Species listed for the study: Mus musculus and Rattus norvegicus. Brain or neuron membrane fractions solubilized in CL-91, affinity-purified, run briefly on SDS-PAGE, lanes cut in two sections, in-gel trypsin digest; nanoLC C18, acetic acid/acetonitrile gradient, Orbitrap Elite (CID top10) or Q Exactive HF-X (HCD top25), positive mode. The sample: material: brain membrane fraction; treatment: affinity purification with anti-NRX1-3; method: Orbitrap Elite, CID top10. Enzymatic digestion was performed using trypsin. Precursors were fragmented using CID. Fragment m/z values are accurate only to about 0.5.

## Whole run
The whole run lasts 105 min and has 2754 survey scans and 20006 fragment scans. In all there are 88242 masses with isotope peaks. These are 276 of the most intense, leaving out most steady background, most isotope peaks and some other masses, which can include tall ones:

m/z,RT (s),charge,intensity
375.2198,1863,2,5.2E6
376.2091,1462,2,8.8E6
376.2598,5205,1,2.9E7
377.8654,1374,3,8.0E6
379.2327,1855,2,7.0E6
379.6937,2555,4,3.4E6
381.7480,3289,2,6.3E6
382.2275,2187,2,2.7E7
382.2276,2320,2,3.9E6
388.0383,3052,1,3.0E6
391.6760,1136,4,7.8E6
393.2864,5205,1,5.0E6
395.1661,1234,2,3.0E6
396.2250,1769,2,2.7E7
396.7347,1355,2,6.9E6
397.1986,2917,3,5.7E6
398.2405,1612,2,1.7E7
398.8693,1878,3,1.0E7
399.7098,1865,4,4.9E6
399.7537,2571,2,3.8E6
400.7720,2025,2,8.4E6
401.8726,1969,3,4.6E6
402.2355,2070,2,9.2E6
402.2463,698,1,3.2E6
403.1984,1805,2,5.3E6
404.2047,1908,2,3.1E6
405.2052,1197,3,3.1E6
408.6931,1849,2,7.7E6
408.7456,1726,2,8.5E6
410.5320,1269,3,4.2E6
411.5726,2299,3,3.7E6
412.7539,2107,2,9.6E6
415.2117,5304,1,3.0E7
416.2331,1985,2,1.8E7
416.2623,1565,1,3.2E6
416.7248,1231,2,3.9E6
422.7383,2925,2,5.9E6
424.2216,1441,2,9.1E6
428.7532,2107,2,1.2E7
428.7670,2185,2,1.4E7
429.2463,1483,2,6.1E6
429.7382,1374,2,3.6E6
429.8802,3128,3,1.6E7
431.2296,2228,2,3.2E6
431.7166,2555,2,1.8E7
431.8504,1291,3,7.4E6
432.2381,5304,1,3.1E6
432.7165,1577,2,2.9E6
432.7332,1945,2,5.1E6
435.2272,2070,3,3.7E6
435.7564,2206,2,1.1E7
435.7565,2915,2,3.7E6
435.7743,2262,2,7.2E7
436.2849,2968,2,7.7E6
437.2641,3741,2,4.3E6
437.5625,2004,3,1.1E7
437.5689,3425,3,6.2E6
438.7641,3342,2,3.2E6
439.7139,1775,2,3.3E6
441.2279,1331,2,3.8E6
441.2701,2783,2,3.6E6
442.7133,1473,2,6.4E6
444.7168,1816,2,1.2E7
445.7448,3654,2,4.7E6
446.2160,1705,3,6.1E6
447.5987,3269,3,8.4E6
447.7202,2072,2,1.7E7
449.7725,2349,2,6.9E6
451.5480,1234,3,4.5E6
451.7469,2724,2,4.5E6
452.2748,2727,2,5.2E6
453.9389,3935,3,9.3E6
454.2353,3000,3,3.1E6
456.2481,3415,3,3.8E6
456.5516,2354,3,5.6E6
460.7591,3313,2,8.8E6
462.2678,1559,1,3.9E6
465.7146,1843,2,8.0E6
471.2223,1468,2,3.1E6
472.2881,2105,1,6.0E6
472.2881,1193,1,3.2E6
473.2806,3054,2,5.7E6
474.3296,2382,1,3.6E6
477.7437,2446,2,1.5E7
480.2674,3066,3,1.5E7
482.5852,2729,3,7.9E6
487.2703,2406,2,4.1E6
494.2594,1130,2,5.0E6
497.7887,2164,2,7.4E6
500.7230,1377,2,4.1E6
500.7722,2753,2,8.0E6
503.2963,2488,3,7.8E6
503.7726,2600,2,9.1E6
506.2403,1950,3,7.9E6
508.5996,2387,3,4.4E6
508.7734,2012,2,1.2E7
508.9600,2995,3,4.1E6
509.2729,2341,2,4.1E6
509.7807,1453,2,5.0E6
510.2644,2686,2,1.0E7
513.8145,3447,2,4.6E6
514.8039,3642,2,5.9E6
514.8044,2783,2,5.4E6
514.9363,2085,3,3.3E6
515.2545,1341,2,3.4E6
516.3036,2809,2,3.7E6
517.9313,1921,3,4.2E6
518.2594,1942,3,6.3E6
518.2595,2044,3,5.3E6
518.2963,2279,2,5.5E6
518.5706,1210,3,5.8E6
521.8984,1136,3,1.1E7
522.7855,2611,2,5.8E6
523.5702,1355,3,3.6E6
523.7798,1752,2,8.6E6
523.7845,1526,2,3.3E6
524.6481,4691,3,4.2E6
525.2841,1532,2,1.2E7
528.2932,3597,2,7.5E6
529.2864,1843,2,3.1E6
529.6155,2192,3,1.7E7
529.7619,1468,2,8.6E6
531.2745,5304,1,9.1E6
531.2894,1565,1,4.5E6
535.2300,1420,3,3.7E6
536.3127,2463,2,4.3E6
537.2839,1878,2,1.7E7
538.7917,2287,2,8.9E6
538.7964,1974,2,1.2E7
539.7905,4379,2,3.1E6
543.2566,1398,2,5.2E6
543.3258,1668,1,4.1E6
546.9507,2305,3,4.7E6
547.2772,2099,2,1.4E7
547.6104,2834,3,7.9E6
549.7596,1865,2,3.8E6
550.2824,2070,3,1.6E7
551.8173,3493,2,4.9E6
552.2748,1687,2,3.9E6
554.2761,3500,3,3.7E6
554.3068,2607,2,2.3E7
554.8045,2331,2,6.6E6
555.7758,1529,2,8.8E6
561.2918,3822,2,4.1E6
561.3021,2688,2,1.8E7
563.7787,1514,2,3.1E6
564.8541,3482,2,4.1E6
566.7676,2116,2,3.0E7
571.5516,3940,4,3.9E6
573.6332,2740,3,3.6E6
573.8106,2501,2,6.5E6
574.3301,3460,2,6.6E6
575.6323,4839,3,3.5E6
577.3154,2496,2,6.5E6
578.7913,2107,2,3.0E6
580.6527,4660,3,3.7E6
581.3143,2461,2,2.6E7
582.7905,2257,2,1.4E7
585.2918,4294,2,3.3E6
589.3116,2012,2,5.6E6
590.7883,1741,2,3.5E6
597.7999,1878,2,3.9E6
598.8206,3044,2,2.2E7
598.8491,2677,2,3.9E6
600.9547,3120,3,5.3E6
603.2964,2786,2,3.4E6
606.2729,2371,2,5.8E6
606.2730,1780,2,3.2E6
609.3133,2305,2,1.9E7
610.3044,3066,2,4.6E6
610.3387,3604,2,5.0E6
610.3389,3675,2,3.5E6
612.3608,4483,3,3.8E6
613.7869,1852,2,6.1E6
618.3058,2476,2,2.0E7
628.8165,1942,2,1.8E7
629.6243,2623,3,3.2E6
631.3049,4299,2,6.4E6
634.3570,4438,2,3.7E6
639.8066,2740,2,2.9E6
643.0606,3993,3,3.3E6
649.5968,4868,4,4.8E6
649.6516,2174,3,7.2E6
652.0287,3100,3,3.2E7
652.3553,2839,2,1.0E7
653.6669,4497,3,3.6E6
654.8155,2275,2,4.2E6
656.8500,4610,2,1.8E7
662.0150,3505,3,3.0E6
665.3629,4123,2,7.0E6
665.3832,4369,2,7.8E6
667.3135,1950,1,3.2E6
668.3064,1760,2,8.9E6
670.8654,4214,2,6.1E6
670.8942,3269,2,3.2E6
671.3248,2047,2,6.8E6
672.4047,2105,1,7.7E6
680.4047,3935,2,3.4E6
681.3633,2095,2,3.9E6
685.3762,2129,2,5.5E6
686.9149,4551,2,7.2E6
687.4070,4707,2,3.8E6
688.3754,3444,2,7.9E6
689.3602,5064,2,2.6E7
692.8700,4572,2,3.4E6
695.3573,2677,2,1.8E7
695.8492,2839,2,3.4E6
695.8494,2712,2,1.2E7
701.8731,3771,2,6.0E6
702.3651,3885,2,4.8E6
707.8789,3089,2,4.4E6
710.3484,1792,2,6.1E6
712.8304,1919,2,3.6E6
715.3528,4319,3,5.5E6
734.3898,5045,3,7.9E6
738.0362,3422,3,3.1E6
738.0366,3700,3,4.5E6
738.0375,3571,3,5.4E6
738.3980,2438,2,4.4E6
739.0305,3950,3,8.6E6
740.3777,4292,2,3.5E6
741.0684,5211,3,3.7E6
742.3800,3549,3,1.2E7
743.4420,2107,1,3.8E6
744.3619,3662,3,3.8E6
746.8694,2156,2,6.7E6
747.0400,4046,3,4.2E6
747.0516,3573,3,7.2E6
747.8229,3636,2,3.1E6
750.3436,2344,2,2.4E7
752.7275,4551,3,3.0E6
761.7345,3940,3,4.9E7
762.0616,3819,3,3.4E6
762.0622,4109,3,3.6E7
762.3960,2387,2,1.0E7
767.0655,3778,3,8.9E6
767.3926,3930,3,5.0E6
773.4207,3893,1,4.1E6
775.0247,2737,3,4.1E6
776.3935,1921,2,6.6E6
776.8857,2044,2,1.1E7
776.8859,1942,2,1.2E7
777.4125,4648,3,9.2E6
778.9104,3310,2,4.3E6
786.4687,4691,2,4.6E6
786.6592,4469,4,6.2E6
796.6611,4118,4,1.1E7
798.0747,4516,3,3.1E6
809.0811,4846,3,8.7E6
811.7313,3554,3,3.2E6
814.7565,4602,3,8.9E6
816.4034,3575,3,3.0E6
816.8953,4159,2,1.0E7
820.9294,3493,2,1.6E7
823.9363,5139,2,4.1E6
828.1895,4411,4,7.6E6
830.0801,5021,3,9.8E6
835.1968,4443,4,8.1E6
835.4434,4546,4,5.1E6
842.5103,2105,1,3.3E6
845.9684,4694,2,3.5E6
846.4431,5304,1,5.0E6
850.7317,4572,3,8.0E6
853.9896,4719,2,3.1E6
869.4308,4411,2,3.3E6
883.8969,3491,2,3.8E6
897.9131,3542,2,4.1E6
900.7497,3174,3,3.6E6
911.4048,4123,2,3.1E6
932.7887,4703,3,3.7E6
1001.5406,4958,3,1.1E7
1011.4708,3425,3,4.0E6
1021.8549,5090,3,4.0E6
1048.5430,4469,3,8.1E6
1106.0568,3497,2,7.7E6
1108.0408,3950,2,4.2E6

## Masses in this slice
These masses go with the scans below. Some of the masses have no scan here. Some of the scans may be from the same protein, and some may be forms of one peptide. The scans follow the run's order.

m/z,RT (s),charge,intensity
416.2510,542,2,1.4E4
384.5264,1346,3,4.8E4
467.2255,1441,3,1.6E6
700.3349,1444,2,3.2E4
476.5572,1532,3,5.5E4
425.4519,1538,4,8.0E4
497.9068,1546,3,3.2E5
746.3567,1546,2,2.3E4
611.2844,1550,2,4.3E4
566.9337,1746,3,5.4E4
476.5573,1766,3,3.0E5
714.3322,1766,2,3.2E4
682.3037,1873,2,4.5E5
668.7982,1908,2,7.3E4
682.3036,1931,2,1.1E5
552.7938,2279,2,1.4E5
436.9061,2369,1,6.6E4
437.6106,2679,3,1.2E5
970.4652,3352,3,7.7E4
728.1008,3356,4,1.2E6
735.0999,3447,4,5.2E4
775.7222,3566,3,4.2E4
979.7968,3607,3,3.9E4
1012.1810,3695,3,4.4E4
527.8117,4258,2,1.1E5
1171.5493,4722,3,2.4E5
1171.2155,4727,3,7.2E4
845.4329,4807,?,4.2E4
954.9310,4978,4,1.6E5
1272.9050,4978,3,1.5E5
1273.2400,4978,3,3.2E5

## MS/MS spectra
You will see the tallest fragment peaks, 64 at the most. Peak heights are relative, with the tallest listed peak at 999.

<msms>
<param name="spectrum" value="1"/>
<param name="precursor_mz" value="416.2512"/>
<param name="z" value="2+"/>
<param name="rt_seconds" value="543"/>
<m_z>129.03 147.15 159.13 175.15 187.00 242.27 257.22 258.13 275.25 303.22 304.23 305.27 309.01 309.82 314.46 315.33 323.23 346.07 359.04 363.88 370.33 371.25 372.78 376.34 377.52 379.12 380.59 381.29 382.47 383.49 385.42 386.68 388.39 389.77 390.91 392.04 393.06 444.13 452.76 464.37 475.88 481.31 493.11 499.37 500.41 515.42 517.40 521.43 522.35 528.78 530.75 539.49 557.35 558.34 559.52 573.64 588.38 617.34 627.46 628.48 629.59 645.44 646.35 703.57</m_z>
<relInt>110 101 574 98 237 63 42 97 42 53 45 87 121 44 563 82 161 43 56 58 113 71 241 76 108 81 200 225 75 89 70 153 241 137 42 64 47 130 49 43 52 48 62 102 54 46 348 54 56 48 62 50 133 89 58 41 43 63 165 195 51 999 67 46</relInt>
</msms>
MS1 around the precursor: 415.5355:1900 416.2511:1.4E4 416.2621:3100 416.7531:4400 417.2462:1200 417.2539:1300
Suggested sequence: SVQEIKK, 0.90
Identified fragments: y1+ = 147.15; a2+ = 159.13; b2+ = 187.00; y2-H2O+ = 257.22; y2+ = 275.25; y5-H2O++ = 314.46; y5++ = 323.23; y3-H2O+ = 370.33; y6++ = 372.78; y3+ = 388.39; b4+ = 444.13; y4-H2O+ = 499.37; y4+ = 517.40; b5+ = 557.35; y5-H2O+ = 627.46; y5+ = 645.44; y5+ M+1 = 646.35

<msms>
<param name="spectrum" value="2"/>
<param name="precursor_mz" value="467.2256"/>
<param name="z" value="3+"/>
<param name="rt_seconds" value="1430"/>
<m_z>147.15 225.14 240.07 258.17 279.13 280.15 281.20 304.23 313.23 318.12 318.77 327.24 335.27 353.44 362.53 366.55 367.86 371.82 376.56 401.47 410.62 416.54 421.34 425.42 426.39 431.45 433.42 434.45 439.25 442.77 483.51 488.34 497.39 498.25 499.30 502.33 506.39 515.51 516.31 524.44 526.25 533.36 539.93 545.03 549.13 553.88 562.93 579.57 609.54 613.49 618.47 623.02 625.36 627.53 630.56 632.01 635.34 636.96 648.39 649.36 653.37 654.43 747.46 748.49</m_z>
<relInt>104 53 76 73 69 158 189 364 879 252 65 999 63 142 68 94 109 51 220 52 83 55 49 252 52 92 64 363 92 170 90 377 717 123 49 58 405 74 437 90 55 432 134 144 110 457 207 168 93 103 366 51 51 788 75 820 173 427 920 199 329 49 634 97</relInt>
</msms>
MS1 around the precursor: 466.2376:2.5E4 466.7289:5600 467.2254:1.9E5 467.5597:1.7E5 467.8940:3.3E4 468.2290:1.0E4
Suggested sequence: HSQYHVDGSLEK, 0.99
From: Serine/threonine-protein phosphatase PGAM5, mitochondrial (Pgam5, Q8BX10)
Identified fragments: y1+ = 147.15; b2+ = 225.14; y2-H2O+ = 258.17; b5++ = 327.24; b3-H2O+ = 335.27; b6-H2O++ = 367.86; b7-H2O++ = 425.42; b7++ = 434.45; y8++ = 442.77; b9-H2O++ = 497.39; b9++ = 506.39; b4+ = 516.31; y9++ = 524.44; y5+ = 533.36; b10++ = 562.93; b11-H2O++ = 618.47; a5+ = 625.36; b11++ = 627.53; y11++ = 632.01; b5-H2O+ = 635.34; y6+ = 648.39; y6+ M+1 = 649.36; b5+ = 653.37; b5+ M+1 = 654.43; y7+ = 747.46; y7+ M+1 = 748.49

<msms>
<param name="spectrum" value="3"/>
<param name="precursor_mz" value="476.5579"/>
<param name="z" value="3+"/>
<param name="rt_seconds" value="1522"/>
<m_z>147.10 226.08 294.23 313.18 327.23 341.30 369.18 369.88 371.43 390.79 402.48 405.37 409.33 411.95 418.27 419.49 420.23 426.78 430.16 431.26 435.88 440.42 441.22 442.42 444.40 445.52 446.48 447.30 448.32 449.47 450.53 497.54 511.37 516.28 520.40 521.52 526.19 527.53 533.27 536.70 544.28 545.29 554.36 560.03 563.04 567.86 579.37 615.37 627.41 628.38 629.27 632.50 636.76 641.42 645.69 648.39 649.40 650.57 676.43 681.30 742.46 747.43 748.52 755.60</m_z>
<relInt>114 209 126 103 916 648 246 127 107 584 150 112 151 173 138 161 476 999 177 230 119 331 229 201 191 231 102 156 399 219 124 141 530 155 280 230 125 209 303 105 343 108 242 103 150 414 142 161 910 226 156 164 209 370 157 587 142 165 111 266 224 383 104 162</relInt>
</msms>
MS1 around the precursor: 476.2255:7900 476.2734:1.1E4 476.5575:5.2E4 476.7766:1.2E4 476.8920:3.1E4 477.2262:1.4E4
Relative to scan 2, this peptide measures about 28.00 Da heavier. Shared peaks include scan 2's y1+, y5+, y6+ and y7+. Shifted by that mass, divided by the ion's charge: scan 2's b4+ to 544.28, b5+ to 681.30, b5++ to 341.30, b7++ to 448.32, b9++ to 520.40.
Suggested sequence: HS[Formyl]QYHVDGSLEK, 0.70; alternatively [Formyl]-HSQYHVDGSLEK, 0.15
The peaks do not settle the modification site.
From: Serine/threonine-protein phosphatase PGAM5, mitochondrial (Pgam5, Q8BX10)
Identified fragments, assuming the first: y1+ = 147.10; b5++ = 341.30; b6++ = 390.79; b7++ = 448.32; b9-H2O++ = 511.37; y5-NH3+ or a4+ = 516.28; b9++ = 520.40; b4-H2O+ = 526.19; y5+ = 533.27; b4+ = 544.28; b4+ M+1 = 545.29; b10-H2O++ = 567.86; b11++ = 641.42; y6+ = 648.39; y6+ M+1 = 649.40; b5+ = 681.30; y7+ = 747.43; y7+ M+1 = 748.52

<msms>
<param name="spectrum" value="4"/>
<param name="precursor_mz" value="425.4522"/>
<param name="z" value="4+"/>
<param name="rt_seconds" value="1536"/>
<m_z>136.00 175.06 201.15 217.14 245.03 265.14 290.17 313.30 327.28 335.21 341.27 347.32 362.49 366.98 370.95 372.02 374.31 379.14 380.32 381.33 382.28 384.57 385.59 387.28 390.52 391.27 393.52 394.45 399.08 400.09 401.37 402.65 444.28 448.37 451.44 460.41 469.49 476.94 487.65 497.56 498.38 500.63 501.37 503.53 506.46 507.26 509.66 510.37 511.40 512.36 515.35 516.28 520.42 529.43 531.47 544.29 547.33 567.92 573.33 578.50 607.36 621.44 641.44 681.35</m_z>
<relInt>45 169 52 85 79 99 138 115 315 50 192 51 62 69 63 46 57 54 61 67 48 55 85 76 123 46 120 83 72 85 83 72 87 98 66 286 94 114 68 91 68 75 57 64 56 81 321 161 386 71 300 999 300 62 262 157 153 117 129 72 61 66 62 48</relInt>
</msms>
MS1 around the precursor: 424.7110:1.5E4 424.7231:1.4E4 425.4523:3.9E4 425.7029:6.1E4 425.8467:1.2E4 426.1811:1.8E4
Suggested sequence: [Formyl]-HSQYHVDGSLEKDR, 0.65; alternatively HS[Formyl]QYHVDGSLEKDR, 0.20
The peaks do not settle the modification site.
From: Serine/threonine-protein phosphatase PGAM5, mitochondrial (Pgam5, Q8BX10)
Identified fragments, assuming the first: imm(Y) = 136.00; y1+ = 175.06; y2+ = 290.17; b7++ = 448.37; y8++ = 460.41; b8++ = 476.94; y9++ = 509.66; b9-H2O++ = 511.40; a4+ = 516.28; b9++ = 520.42; b4+ = 544.29; y4+ = 547.33; b10-H2O++ = 567.92; y10++ = 578.50; b11++ = 641.44; b5+ = 681.35

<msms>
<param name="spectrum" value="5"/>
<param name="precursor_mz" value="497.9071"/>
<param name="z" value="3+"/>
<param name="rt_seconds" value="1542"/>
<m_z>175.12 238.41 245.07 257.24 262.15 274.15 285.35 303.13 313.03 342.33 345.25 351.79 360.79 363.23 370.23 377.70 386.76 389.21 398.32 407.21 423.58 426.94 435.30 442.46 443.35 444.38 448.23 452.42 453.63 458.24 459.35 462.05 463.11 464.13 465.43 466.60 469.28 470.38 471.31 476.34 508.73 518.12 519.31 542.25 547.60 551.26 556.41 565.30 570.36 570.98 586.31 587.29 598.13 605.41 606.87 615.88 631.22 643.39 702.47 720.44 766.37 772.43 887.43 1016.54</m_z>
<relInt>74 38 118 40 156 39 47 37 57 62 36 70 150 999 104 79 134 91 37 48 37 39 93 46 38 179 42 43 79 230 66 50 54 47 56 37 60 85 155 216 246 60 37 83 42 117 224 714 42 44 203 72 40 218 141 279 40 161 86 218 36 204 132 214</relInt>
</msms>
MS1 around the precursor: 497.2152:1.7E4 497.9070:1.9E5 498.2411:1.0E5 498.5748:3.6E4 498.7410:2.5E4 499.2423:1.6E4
Suggested sequence: RNVESGEDELTSR, 0.99
From: Serine/threonine-protein phosphatase PGAM5, mitochondrial (Pgam5, Q8BX10)
Identified fragments: y1+ = 175.12; y2+ = 262.15; a3+ = 342.33; y3-H2O+ = 345.25; y6++ = 360.79; y3+ = 363.23; b3+ = 370.23; b7++ = 386.76; b8-H2O++ = 435.30; b8++ = 444.38; y4-H2O+ = 458.24; a4+ = 471.31; y4+ = 476.34; b9++ = 508.73; b10-H2O++ = 556.41; b10++ = 565.30; b5+ = 586.31; y5+ = 605.41; b11-H2O++ = 606.87; b11++ = 615.88; b6+ = 643.39; y6+ = 720.44; b7+ = 772.43; b8+ = 887.43; b9+ = 1016.54

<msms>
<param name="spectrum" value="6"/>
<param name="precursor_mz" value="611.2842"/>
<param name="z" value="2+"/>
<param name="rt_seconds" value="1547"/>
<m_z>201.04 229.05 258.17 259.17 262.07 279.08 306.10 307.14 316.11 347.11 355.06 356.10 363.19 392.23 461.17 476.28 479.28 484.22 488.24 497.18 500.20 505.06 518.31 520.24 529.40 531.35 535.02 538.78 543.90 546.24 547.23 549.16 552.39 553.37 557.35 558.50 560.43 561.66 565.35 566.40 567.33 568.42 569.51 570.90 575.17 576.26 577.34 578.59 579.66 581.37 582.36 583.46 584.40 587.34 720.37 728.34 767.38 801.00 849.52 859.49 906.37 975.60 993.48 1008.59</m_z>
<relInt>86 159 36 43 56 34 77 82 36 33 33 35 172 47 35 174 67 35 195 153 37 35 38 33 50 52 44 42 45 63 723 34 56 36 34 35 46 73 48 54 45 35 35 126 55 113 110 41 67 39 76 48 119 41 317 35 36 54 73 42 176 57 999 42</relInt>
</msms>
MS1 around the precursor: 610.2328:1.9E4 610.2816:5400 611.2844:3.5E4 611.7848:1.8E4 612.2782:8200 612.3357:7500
Against scan 5, this peptide measures about 270.15 Da lighter. The peaks in common include scan 5's y2+, y3+, y4+ and y6+. Shifted by that mass: that scan's b5+ to 316.11 (b3+ here).
Suggested sequence: VESGEDELTSR, 0.99
From: Serine/threonine-protein phosphatase PGAM5, mitochondrial (Pgam5, Q8BX10)
Identified fragments: a2+ = 201.04; b2+ = 229.05; y2+ = 262.07; b3+ = 316.11; b4-H2O+ = 355.06; y3+ = 363.19; y4+ = 476.28; b5-H2O+ = 484.22; y9-H2O++ = 488.24; y9++ = 497.18; y5-H2O+ = 587.34; y6+ = 720.37; b7-H2O+ = 728.34; b8+ = 859.49; y8+ = 906.37; y9+ = 993.48

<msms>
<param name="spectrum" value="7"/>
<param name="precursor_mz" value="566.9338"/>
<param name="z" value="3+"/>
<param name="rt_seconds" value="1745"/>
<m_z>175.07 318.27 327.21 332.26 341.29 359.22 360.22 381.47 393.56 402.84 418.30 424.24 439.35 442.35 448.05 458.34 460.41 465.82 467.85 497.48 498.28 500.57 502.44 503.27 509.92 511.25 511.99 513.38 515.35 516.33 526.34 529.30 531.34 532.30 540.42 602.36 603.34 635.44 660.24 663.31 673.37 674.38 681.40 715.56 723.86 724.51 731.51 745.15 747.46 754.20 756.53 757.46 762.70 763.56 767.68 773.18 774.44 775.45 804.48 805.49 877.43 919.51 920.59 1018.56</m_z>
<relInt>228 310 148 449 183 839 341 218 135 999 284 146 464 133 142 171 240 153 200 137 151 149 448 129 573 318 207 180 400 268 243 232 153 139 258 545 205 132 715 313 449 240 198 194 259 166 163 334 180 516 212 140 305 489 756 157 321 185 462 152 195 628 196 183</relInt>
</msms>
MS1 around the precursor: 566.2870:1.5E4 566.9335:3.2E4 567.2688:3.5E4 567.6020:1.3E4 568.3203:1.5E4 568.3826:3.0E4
Suggested sequence: [Formyl]-HSQYHVDGSLEKDR, 0.80; alternatively HS[Formyl]QYHVDGSLEKDR, 0.05
The peaks do not settle the modification site.
From: Serine/threonine-protein phosphatase PGAM5, mitochondrial (Pgam5, Q8BX10)
Identified fragments, assuming the first: y1+ = 175.07; b8+++ = 318.27; b5++ = 341.29; y7++ = 402.84; y3+ = 418.30; y8++ = 460.41; b8-H2O++ = 467.85; y9++ = 509.92; b4-H2O+ = 526.34; y4-H2O+ = 529.30; y5+ or y11++ = 660.24; b5-H2O+ = 663.31; b5+ = 681.40; y12++ = 723.86; y6+ = 747.46; b13++ = 762.70; y13++ = 767.68; y7+ = 804.48; y7+ M+1 = 805.49; b7-H2O+ = 877.43; y8+ = 919.51; y8+ M+1 = 920.59; y9+ = 1018.56

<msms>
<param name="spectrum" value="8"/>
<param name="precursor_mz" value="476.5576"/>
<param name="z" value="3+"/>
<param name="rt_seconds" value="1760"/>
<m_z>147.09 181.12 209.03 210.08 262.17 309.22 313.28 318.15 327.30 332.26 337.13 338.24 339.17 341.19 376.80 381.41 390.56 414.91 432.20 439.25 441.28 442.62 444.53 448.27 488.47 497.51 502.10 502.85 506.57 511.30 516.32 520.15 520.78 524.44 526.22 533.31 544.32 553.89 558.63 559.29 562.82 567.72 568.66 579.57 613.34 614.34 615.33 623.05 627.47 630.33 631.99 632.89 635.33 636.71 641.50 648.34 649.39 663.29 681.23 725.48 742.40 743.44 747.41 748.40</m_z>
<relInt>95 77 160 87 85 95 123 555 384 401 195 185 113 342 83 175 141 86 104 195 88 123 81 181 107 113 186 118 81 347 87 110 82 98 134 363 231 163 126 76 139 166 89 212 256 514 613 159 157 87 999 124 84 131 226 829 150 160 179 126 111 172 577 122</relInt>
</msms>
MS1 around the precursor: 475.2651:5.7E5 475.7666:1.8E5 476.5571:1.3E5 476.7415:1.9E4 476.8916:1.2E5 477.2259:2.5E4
Against scan 2, this peptide measures about 28.00 Da heavier. Recurring here: that scan's y1+, y5+, y6+, y7+, y9++ and y11++. Moved by the same mass, divided by the ion's charge: scan 2's b4+ to 544.32, b5+ to 681.23, b5++ to 341.19, b7++ to 448.27, b9++ to 520.15.
Suggested sequence: [Formyl]-HSQYHVDGSLEK, 0.80; alternatively HS[Formyl]QYHVDGSLEK, 0.10
The peaks do not settle the modification site.
From: Serine/threonine-protein phosphatase PGAM5, mitochondrial (Pgam5, Q8BX10)
Identified fragments, assuming the first: y1+ = 147.09; b8+++ = 318.15; b5++ = 341.19; b7++ = 448.27; b9-H2O++ = 511.30; b9++ = 520.15; y9++ = 524.44; b4-H2O+ = 526.22; y5+ = 533.31; b4+ = 544.32; y11++ = 631.99; b11++ = 641.50; y6+ = 648.34; y6+ M+1 = 649.39; b5-H2O+ = 663.29; b5+ = 681.23; y7+ = 747.41; y7+ M+1 = 748.40

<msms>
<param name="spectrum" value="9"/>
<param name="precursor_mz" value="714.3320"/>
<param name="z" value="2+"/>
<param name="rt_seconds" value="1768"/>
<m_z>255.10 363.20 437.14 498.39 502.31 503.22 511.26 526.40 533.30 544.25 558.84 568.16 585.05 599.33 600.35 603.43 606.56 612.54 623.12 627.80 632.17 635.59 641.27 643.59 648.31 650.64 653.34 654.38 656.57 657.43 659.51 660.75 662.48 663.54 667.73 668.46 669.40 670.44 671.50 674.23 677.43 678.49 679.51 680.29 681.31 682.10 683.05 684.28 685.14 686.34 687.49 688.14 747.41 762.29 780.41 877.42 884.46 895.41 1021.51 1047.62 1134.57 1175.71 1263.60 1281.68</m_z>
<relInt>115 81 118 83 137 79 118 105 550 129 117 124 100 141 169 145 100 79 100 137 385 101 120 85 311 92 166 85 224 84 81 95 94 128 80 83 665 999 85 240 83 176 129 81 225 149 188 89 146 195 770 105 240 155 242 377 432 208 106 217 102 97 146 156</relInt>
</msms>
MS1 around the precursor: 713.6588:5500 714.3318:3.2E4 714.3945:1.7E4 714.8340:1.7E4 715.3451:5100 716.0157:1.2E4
Relative to scan 2, this peptide measures about 27.99 Da heavier. Recurring here: scan 2's y5+, y6+, y7+ and y11++. Moved by the same mass: that scan's b4+ to 544.25, b5+ to 681.31.
Suggested sequence: [Formyl]-HSQYHVDGSLEK, 0.65; alternatively HS[Formyl]QYHVDGSLEK, 0.20
The peaks do not settle the modification site.
From: Serine/threonine-protein phosphatase PGAM5, mitochondrial (Pgam5, Q8BX10)
Identified fragments, assuming the first: b3-H2O+ = 363.20; y5+ = 533.30; b4+ = 544.25; y11++ = 632.17; y6+ = 648.31; a5+ = 653.34; b5+ = 681.31; y7+ = 747.41; b6-H2O+ = 762.29; b6+ = 780.41; b7-H2O+ = 877.42; y8+ = 884.46; b7+ = 895.41; b9-H2O+ = 1021.51; y9+ = 1047.62; b10-H2O+ = 1134.57; y10+ = 1175.71; b11-H2O+ = 1263.60; b11+ = 1281.68

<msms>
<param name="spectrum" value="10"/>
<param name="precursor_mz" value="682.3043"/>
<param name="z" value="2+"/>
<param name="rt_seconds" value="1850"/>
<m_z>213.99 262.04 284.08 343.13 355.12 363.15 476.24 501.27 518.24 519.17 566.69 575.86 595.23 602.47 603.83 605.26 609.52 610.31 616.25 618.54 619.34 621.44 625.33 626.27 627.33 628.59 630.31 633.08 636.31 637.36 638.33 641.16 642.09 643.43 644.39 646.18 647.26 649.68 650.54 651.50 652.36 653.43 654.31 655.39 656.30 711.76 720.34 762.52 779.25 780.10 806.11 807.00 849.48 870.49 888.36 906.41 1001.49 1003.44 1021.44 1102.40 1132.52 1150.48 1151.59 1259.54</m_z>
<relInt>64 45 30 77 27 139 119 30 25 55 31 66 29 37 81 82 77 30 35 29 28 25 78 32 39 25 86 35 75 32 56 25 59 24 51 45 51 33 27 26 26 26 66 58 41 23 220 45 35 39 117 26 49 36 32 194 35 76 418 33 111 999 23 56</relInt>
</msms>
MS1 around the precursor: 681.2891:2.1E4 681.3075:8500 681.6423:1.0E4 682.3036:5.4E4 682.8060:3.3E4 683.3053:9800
Against scan 5, the neutral mass is about 128.11 Da lighter. The peaks in common include that scan's y2+, y3+, y4+, y5+ and y6+.
Suggested sequence: NVES[Formyl]GEDELTSR, 0.90
From: Serine/threonine-protein phosphatase PGAM5, mitochondrial (Pgam5, Q8BX10)
Identified fragments: b2+ = 213.99; y2+ = 262.04; b3+ = 343.13; y3+ = 363.15; y4+ = 476.24; y10++ = 575.86; y5+ = 605.26; y11++ = 625.33; y6+ = 720.34; y7+ = 849.48; y8+ = 906.41; b9+ = 1001.49; y9-H2O+ = 1003.44; y9+ = 1021.44; b10+ = 1102.40; y10-H2O+ = 1132.52; y10+ = 1150.48; y10+ M+1 = 1151.59

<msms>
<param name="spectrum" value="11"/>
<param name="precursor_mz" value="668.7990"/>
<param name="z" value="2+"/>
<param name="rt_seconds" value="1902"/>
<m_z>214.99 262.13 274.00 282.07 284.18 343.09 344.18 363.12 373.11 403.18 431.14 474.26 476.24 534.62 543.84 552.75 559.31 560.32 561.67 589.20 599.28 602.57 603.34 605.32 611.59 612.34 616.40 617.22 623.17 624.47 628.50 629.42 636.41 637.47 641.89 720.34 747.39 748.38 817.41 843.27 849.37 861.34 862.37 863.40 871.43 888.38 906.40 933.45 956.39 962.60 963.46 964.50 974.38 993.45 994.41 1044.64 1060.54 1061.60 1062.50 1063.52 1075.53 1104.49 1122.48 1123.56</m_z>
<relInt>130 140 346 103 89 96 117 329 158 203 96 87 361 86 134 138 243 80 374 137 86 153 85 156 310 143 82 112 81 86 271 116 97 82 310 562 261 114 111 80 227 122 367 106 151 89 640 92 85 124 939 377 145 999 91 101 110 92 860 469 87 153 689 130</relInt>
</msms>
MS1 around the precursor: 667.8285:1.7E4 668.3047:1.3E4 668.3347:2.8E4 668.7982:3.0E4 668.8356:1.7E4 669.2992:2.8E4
Relative to scan 10, the neutral mass is about 27.01 Da lighter. The peaks in common include that scan's y2+, y3+, y4+, y5+, y6+, y7+ and y8+. Shifted by that mass, divided by the ion's charge: scan 10's b9+ to 974.38, b10+ to 1075.53, y11++ to 611.59.
Suggested sequence: N[Deamidated]VESGEDELTSR, 0.95
From: Serine/threonine-protein phosphatase PGAM5, mitochondrial (Pgam5, Q8BX10)
Identified fragments: b2+ = 214.99; y2+ = 262.13; b3+ = 344.18; y3+ = 363.12; a4+ = 403.18; b4+ = 431.14; y4+ = 476.24; y10++ = 561.67; a6+ = 589.20; b6-H2O+ = 599.28; y5+ = 605.32; y11++ = 611.59; b6+ = 617.22; y6+ = 720.34; b8-H2O+ = 843.27; y7+ = 849.37; b8+ = 861.34; y8-H2O+ = 888.38; y8+ = 906.40; b9-H2O+ = 956.39; b9+ = 974.38; y9+ = 993.45; y9+ M+1 = 994.41; b10+ = 1075.53; y10-H2O+ = 1104.49; y10+ = 1122.48; y10+ M+1 = 1123.56

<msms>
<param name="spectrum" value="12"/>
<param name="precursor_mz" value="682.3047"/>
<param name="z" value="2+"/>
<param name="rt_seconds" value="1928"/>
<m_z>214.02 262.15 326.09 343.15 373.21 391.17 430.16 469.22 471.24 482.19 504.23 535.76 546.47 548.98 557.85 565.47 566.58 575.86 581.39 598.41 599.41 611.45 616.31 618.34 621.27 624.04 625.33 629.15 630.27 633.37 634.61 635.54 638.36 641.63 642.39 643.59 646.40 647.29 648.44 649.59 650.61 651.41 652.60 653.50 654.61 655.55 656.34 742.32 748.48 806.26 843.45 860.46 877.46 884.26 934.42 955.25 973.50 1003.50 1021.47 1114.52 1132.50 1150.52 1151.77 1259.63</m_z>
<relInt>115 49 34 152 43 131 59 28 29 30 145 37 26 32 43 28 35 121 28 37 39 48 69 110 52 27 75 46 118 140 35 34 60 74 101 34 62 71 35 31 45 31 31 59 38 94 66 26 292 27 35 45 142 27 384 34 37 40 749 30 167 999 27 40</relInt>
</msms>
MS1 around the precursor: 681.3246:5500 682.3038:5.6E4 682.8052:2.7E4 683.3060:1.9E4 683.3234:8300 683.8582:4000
Same precursor as scan 10. A modification may sit on another residue here, which would move the fragments between the two sites. Shared peaks include that scan's b2+, b3+, y2+, y9+, y10+, y10++ and y11++.
Suggested sequence: NVESGEDELT[Formyl]SR, 0.70; alternatively NVESGEDELTS[Formyl]R, 0.20
The peaks do not settle the modification site.
From: Serine/threonine-protein phosphatase PGAM5, mitochondrial (Pgam5, Q8BX10)
Identified fragments, assuming the first: b2+ = 214.02; y2+ = 262.15; b3-NH3+ = 326.09; b3+ = 343.15; y3-H2O+ = 373.21; y3+ = 391.17; b4+ = 430.16; b5-H2O+ = 469.22; y4+ = 504.23; y10++ = 575.86; y11++ = 625.33; y5+ = 633.37; y6+ = 748.48; y7+ = 877.46; y8+ = 934.42; b9+ = 973.50; y9-H2O+ = 1003.50; y9+ = 1021.47; y10-H2O+ = 1132.50; y10+ = 1150.52

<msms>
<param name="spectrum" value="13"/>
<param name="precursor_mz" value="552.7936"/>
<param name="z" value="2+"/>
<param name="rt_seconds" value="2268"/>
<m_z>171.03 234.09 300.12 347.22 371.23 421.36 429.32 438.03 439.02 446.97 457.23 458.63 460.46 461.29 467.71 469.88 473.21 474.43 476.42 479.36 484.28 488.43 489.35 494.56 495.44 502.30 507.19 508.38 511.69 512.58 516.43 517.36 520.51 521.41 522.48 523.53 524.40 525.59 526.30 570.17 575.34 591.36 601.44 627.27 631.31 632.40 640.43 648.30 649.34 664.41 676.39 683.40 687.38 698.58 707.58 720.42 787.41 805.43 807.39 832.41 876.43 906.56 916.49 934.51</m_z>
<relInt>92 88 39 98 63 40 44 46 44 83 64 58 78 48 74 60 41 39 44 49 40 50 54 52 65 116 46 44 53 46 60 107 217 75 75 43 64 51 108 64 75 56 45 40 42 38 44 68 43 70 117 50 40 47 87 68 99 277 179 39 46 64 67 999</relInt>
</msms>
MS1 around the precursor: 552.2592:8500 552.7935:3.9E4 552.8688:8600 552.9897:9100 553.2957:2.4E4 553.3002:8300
Suggested sequence: AVET[Formyl]TDIISK, 0.85
From: Serine/threonine-protein phosphatase PGAM5, mitochondrial (Pgam5, Q8BX10)
Identified fragments: b2+ = 171.03; y2+ = 234.09; b3+ = 300.12; y3+ = 347.22; b4+ = 429.32; a5+ = 502.30; y9++ = 517.36; y5+ = 575.34; b6-H2O+ = 627.27; y6+ = 676.39; y7-H2O+ = 787.41; y7+ = 805.43; y8-H2O+ = 916.49; y8+ = 934.51

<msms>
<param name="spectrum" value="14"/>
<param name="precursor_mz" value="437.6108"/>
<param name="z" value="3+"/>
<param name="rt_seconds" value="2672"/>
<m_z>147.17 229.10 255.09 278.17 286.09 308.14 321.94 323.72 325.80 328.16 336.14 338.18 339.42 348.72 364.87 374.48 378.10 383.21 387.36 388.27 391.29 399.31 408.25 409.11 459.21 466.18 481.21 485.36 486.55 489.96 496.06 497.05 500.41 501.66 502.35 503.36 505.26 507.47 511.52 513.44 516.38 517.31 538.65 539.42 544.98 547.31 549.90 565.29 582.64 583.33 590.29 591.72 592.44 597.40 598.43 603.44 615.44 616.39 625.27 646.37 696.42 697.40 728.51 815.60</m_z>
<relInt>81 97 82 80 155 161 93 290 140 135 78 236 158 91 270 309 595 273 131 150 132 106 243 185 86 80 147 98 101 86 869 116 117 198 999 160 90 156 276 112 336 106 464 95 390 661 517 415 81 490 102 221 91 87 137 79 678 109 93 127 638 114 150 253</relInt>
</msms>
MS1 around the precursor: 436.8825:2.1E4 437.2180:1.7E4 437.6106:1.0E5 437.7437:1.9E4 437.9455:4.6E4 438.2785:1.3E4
Suggested sequence: REPLSLINLKK, 0.99
From: Serine/threonine-protein phosphatase PGAM5, mitochondrial (Pgam5, Q8BX10)
Identified fragments: y1+ = 147.17; b2+ = 286.09; y5++ = 308.14; b6++ = 348.72; y6++ = 364.87; b3+ = 383.21; y3+ = 388.27; y7++ = 408.25; y4-NH3+ = 485.36; y4+ = 502.35; y4+ M+1 = 503.36; y9++ = 513.44; b5-H2O+ = 565.29; b5+ = 583.33; y5+ = 615.44; y5+ M+1 = 616.39; b6+ = 696.42; b6+ M+1 = 697.40; y6+ = 728.51; y7+ = 815.60

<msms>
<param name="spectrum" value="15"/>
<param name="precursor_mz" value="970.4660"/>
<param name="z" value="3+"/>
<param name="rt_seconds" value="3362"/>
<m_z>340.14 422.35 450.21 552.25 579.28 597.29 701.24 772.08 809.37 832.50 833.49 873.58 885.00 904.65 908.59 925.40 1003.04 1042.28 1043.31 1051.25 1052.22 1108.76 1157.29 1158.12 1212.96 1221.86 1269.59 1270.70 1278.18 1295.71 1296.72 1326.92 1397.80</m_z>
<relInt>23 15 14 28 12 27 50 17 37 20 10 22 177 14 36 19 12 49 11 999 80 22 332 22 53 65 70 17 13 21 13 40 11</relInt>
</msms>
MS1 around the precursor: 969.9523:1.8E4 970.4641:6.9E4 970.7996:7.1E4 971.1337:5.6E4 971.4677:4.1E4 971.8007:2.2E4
Suggested sequence: EGAPIEPDPPVSHWKPEAVYYEDGAR, 0.90
From: a variant or close relative of Serine/threonine-protein phosphatase PGAM5, mitochondrial (Pgam5, Q8BX10)
Identified fragments: b6+ = 597.29; y18+++ = 701.24; b8+ = 809.37; y7+ = 873.58; y23+++ = 885.00; y24+++ = 908.59; y18++ = 1051.25; y19++ = 1108.76; y20++ = 1157.29; y21++ = 1221.86; y11+ = 1269.59; y11+ M+1 = 1270.70; y23++ = 1326.92

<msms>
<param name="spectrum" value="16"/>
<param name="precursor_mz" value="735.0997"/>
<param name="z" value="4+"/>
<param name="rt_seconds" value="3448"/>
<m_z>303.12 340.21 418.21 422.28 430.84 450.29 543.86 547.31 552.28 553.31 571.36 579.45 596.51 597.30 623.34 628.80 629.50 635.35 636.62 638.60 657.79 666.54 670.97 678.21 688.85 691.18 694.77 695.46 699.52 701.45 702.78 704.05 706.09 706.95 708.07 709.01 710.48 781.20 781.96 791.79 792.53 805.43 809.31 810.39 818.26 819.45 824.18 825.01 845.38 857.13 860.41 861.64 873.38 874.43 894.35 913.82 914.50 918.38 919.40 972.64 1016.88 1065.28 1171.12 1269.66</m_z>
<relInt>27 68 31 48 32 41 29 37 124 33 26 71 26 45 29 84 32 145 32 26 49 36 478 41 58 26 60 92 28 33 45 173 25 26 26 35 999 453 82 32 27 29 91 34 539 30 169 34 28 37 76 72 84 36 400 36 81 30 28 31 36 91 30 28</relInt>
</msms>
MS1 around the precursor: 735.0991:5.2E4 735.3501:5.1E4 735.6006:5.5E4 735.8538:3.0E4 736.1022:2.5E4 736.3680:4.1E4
Against scan 15, the neutral mass is about 27.99 Da heavier. The peaks in common include scan 15's b6+, b8+, y7+ and y11+. Shifted by that mass, divided by the ion's charge: scan 15's y18++ to 1065.28, y20++ to 1171.12, y23+++ to 894.35.
Suggested sequence: EGAPIEPDPPVS[Formyl]HWKPEAVYYEDGAR, 0.80; alternatively EGAPIEPDPPVSHWK[Formyl]PEAVYYEDGAR, 0.05
The peaks do not settle the modification site.
From: a variant or close relative of Serine/threonine-protein phosphatase PGAM5, mitochondrial (Pgam5, Q8BX10)
Identified fragments, assuming the first: y3+ = 303.12; y4+ = 418.21; b5-H2O+ = 450.29; y5+ = 547.31; b6+ = 597.30; y11++ = 635.35; y6+ or y18+++ = 710.48; y20+++ = 781.20; y13++ = 792.53; b8+ = 809.31; b8+ M+1 = 810.39; y21-H2O+++ = 818.26; y21+++ = 824.18; y7+ = 873.38; y7+ M+1 = 874.43; y23+++ = 894.35; y8+ = 972.64; y18++ = 1065.28; y20++ = 1171.12; y11+ = 1269.66

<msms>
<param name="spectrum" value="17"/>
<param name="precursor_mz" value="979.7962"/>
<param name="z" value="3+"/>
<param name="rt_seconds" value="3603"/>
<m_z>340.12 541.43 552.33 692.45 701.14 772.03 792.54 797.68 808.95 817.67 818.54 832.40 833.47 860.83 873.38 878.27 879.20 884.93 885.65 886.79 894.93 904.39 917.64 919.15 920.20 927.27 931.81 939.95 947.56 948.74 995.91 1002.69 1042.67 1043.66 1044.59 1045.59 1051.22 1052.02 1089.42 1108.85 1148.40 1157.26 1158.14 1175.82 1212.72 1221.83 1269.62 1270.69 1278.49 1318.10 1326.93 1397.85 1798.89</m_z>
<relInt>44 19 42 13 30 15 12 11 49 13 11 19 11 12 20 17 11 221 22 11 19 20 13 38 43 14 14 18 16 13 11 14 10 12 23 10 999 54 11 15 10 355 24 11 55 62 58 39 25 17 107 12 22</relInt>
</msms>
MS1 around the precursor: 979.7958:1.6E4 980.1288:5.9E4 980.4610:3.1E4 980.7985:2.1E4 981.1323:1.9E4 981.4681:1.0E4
Compared with scan 15, this peptide measures about 27.99 Da heavier. Shared peaks include scan 15's y7+, y11+, y18++, y18+++, y20++, y21++, y23++ and y23+++.
Suggested sequence: [Formyl]-EGAPIEPDPPVSHWKPEAVYYEDGAR, 0.75
From: a variant or close relative of Serine/threonine-protein phosphatase PGAM5, mitochondrial (Pgam5, Q8BX10), if the peptide is right
Identified fragments: y18+++ = 701.14; y7+ = 873.38; y23+++ = 884.93; y18++ = 1051.22; y20++ = 1157.26; y21-H2O++ = 1212.72; y21++ = 1221.83; y11+ = 1269.62; y11+ M+1 = 1270.69; y22++ = 1278.49; y23++ = 1326.93

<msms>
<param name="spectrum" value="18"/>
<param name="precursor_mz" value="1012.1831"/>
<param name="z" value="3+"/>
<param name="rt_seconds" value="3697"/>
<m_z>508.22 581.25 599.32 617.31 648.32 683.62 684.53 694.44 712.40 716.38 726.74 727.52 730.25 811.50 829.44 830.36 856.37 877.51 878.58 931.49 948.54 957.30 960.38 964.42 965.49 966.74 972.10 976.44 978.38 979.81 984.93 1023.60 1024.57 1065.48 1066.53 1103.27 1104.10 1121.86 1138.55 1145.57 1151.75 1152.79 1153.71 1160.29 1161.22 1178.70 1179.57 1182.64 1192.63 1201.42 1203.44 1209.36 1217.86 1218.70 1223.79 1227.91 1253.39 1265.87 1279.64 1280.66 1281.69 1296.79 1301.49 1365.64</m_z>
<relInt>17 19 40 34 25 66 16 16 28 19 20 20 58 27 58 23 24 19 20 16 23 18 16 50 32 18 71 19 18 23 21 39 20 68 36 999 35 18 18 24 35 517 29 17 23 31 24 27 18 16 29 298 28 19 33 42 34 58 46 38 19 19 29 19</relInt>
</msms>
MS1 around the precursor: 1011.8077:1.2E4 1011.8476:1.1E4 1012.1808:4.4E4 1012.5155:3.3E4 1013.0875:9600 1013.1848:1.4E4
Suggested sequence: unknown

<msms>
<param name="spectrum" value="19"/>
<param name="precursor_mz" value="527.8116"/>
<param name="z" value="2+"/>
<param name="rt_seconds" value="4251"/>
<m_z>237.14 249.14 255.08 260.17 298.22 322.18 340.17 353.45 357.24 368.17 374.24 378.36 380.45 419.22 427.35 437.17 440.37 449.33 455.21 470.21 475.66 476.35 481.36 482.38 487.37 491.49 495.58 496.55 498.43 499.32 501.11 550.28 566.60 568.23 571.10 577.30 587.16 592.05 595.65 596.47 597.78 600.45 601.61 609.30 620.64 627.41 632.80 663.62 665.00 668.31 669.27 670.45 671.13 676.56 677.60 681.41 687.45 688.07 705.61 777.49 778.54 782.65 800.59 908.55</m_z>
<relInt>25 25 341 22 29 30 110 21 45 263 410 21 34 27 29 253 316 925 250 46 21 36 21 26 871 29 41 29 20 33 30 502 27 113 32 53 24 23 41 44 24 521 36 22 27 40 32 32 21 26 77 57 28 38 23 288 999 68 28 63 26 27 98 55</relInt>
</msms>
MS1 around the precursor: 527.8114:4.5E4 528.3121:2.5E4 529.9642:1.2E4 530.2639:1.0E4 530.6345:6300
Suggested sequence: [Formyl]-EPLSLINLK, 0.90
From: Serine/threonine-protein phosphatase PGAM5, mitochondrial (Pgam5, Q8BX10)
Identified fragments: b2-H2O+ = 237.14; b2+ = 255.08; y2+ = 260.17; a3+ = 340.17; y3-NH3+ = 357.24; b3+ = 368.17; y3+ = 374.24; b4-H2O+ = 437.17; y8++ = 449.33; b4+ = 455.21; y4+ = 487.37; b5-H2O+ = 550.28; b5+ = 568.23; y5+ = 600.45; y5+ M+1 = 601.61; b6+ = 681.41; y6+ = 687.45; b7-H2O+ = 777.49; b7-H2O+ M+1 = 778.54; y7+ = 800.59; b8+ = 908.55

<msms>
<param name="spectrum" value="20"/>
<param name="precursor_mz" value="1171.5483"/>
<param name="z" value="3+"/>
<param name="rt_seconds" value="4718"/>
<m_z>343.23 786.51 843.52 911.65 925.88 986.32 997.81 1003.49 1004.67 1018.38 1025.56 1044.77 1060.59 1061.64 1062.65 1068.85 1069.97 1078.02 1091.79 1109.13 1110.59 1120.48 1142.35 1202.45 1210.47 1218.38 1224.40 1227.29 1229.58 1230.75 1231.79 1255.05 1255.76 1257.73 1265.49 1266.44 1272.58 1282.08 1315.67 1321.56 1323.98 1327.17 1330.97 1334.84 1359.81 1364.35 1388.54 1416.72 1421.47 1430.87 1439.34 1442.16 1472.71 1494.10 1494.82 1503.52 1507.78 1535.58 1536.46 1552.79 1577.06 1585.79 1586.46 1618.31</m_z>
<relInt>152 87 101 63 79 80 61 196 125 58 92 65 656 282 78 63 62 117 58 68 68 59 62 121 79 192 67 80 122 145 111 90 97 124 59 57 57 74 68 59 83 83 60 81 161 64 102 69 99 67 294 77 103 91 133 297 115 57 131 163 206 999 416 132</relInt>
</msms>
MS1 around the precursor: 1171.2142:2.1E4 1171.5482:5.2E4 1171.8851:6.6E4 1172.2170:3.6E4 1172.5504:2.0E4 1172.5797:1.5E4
Suggested sequence: NYMVQTEDQ[Deamidated]YGFIHEALLEAVGC[Carbamidomethyl]GNTEVPAR, 0.85
From: Receptor-type tyrosine-protein phosphatase S (Ptprs, B0V2N1)
Identified fragments: y3+ = 343.23; y7+ = 786.51; y8+ = 843.52; y9+ = 1003.49; y9+ M+1 = 1004.67; y10+ = 1060.59; y10+ M+1 = 1061.64; b9+ = 1110.59; y21++ = 1120.48; y22++ = 1202.45; b21++ = 1227.29; y12+ = 1230.75; y12+ M+1 = 1231.79; b22++ = 1255.76; y23-H2O++ = 1257.73; y24++ = 1323.98; y13+ = 1359.81; b24++ = 1364.35; y25++ = 1388.54; b25++ = 1421.47; y26++ = 1439.34; y14+ = 1472.71; y27++ = 1503.52; b27++ = 1536.46; y28++ = 1552.79; y15+ or b28++ = 1585.79; y29++ = 1618.31

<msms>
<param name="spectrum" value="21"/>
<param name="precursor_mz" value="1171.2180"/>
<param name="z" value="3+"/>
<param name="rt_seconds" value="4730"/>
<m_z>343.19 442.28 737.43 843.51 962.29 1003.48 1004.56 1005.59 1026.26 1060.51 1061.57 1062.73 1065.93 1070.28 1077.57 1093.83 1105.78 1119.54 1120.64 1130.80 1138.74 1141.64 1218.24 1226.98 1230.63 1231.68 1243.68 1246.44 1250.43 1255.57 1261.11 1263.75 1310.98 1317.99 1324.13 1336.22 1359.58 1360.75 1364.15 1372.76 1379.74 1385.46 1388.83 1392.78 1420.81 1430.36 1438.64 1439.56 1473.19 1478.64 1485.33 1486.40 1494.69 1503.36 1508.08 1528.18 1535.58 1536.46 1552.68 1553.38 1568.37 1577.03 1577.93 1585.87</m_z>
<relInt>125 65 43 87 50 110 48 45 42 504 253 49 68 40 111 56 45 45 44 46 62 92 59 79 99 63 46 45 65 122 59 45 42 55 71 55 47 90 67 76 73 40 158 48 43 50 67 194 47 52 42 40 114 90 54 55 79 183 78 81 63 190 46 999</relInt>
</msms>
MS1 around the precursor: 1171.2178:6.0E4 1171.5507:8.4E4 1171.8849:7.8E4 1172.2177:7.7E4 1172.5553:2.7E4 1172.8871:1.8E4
Relative to scan 20, the neutral mass is about 0.99 Da lighter. The peaks in common include scan 20's y3+, y8+, y9+, y10+, y12+ and y13+.
Suggested sequence: NYMVQTEDQYGFIHEALLEAVGC[Carbamidomethyl]GNTEVPAR, 0.99
From: Receptor-type tyrosine-protein phosphatase S (Ptprs, B0V2N1)
Identified fragments: y3+ = 343.19; y4+ = 442.28; b6+ = 737.43; y8+ = 843.51; y9+ = 1003.48; y9+ M+1 = 1004.56; y10+ = 1060.51; y10+ M+1 = 1061.57; b19++ or y11-H2O+ = 1141.64; y12+ = 1230.63; y12+ M+1 = 1231.68; b10-NH3+ or b22++ = 1255.57; y13+ = 1359.58; b25++ = 1420.81; y26++ = 1438.64; b28-NH3++ = 1577.03; y15+ = 1585.87

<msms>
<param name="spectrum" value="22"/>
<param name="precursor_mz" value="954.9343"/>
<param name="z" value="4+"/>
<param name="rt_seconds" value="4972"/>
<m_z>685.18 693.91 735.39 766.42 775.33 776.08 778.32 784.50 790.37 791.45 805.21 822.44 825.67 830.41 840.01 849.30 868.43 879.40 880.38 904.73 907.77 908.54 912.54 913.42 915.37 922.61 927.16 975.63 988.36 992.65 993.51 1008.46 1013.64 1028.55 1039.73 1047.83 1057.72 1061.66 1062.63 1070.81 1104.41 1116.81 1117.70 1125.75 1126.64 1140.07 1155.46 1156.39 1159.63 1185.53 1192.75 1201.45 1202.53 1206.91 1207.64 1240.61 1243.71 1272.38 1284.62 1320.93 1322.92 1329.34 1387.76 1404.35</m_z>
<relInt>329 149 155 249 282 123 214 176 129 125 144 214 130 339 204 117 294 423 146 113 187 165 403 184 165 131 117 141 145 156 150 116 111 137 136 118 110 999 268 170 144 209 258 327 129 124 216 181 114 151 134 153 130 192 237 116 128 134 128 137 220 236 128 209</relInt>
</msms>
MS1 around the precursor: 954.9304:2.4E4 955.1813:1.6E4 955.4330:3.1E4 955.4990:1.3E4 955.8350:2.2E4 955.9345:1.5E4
Suggested sequence: TQRPAMVQTEDEYQFC[Carbamidomethyl]FQAALEYLGSFDHYAT, 0.90
From: Receptor-type tyrosine-protein phosphatase S (Ptprs, B0V2N1)
Identified fragments: b6+ = 685.18; b12++ = 693.91; b13++ = 775.33; b7+ = 784.50; y8-H2O+ = 879.40; y8-H2O+ M+1 = 880.38; b8+ = 912.54; b8+ M+1 = 913.42; y18-H2O++ = 1061.66; y10-H2O+ or b29+++ = 1155.46; b20++ = 1201.45; b23++ = 1404.35

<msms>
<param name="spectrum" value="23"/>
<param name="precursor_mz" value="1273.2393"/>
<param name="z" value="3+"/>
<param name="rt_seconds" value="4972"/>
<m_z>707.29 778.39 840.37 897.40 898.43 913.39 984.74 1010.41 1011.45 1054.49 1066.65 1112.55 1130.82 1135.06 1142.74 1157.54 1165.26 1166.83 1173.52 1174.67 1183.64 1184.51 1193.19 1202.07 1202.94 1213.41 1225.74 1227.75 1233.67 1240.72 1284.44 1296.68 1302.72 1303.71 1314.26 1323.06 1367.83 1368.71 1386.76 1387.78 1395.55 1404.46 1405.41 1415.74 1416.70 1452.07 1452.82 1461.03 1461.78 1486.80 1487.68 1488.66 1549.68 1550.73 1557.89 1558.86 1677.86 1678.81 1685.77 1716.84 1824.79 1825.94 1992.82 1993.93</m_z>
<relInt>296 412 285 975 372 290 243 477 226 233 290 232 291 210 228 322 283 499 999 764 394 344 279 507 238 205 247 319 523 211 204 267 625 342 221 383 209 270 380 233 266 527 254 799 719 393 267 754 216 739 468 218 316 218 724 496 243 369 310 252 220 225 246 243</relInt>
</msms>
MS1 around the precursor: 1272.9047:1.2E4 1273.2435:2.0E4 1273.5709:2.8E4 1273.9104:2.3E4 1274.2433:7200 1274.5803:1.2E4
Suggested sequence: TQR[Deamidated]PAMVQTEDEYQFC[Carbamidomethyl]FQAALEYLGSFDHYAT, 0.65; alternatively TQRPAMVQTEDEYQ[Deamidated]FC[Carbamidomethyl]FQAALEYLGSFDHYAT, 0.15
The peaks do not settle the modification site.
From: Receptor-type tyrosine-protein phosphatase S (Ptprs, B0V2N1), if the peptide is right
Identified fragments, assuming the first: y7+ = 840.37; y8+ = 897.40; y8+ M+1 = 898.43; b8+ or b15++ = 913.39; b16-H2O++ = 984.74; y9+ = 1010.41; y9+ M+1 = 1011.45; b19++ = 1166.83; y10+ = 1173.52; y10+ M+1 = 1174.67; b20-H2O++ = 1193.19; b20++ = 1202.07; b11-H2O+ = 1240.72; y11+ = 1302.72; y11+ M+1 = 1303.71; b22-H2O++ = 1314.26; b22++ = 1323.06; b23++ = 1404.46; y12+ = 1415.74; y12+ M+1 = 1416.70; b24++ = 1461.03; y13+ = 1486.80; y13+ M+1 = 1487.68; y14+ = 1557.89; y14+ M+1 = 1558.86; b14+ = 1678.81; y15+ = 1685.77; y17+ = 1992.82; y17+ M+1 = 1993.93

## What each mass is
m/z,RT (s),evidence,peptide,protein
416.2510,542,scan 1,SVQEIKK,-
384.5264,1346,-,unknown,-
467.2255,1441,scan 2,HSQYHVDGSLEK,Pgam5
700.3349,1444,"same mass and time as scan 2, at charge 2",HSQYHVDGSLEK,Pgam5
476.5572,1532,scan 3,HS[Formyl]QYHVDGSLEK (site uncertain),Pgam5
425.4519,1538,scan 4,[Formyl]-HSQYHVDGSLEKDR (site uncertain),Pgam5
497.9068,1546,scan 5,RNVESGEDELTSR,Pgam5
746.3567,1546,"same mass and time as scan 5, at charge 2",RNVESGEDELTSR,Pgam5
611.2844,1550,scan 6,VESGEDELTSR,Pgam5
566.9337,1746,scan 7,[Formyl]-HSQYHVDGSLEKDR (site uncertain),Pgam5
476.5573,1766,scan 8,[Formyl]-HSQYHVDGSLEK (site uncertain),Pgam5
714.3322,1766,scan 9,[Formyl]-HSQYHVDGSLEK (site uncertain),Pgam5
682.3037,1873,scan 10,NVES[Formyl]GEDELTSR,Pgam5
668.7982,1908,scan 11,N[Deamidated]VESGEDELTSR,Pgam5
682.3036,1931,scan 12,NVESGEDELT[Formyl]SR (site uncertain),Pgam5
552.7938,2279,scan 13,AVET[Formyl]TDIISK,Pgam5
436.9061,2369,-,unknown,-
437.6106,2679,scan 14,REPLSLINLKK,Pgam5
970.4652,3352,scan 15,EGAPIEPDPPVSHWKPEAVYYEDGAR,a variant or close relative of Pgam5
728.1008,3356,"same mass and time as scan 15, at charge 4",EGAPIEPDPPVSHWKPEAVYYEDGAR,a variant or close relative of Pgam5
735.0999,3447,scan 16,EGAPIEPDPPVS[Formyl]HWKPEAVYYEDGAR (site uncertain),a variant or close relative of Pgam5
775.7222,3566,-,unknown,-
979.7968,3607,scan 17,[Formyl]-EGAPIEPDPPVSHWKPEAVYYEDGAR (uncertain),"a variant or close relative of Pgam5, if the peptide is right"
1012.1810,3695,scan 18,unknown,-
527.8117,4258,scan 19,[Formyl]-EPLSLINLK,Pgam5
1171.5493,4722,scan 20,NYMVQTEDQ[Deamidated]YGFIHEALLEAVGC[Carbamidomethyl]GNTEVPAR,Ptprs
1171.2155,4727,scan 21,NYMVQTEDQYGFIHEALLEAVGC[Carbamidomethyl]GNTEVPAR,Ptprs
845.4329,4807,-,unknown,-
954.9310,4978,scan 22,TQRPAMVQTEDEYQFC[Carbamidomethyl]FQAALEYLGSFDHYAT,Ptprs
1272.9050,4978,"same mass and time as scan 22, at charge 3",TQRPAMVQTEDEYQFC[Carbamidomethyl]FQAALEYLGSFDHYAT,Ptprs
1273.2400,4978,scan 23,TQR[Deamidated]PAMVQTEDEYQFC[Carbamidomethyl]FQAALEYLGSFDHYAT (uncertain),"Ptprs, if the peptide is right"

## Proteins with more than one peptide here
- Scans 2, 3, 4, 5, 6, 7, 8, 9, 10, 11, 12, 13, 14, 15, 16 and 19: 9 peptides of Serine/threonine-protein phosphatase PGAM5, mitochondrial (Pgam5, Q8BX10) or of its close relatives. Scan 17 may belong here too.
- Scans 20, 21 and 22: 2 peptides of Receptor-type tyrosine-protein phosphatase S (Ptprs, B0V2N1). These scans cover residues 1588-1618 and 1876-1907 of its 1907 residues. Scan 23 may belong here too.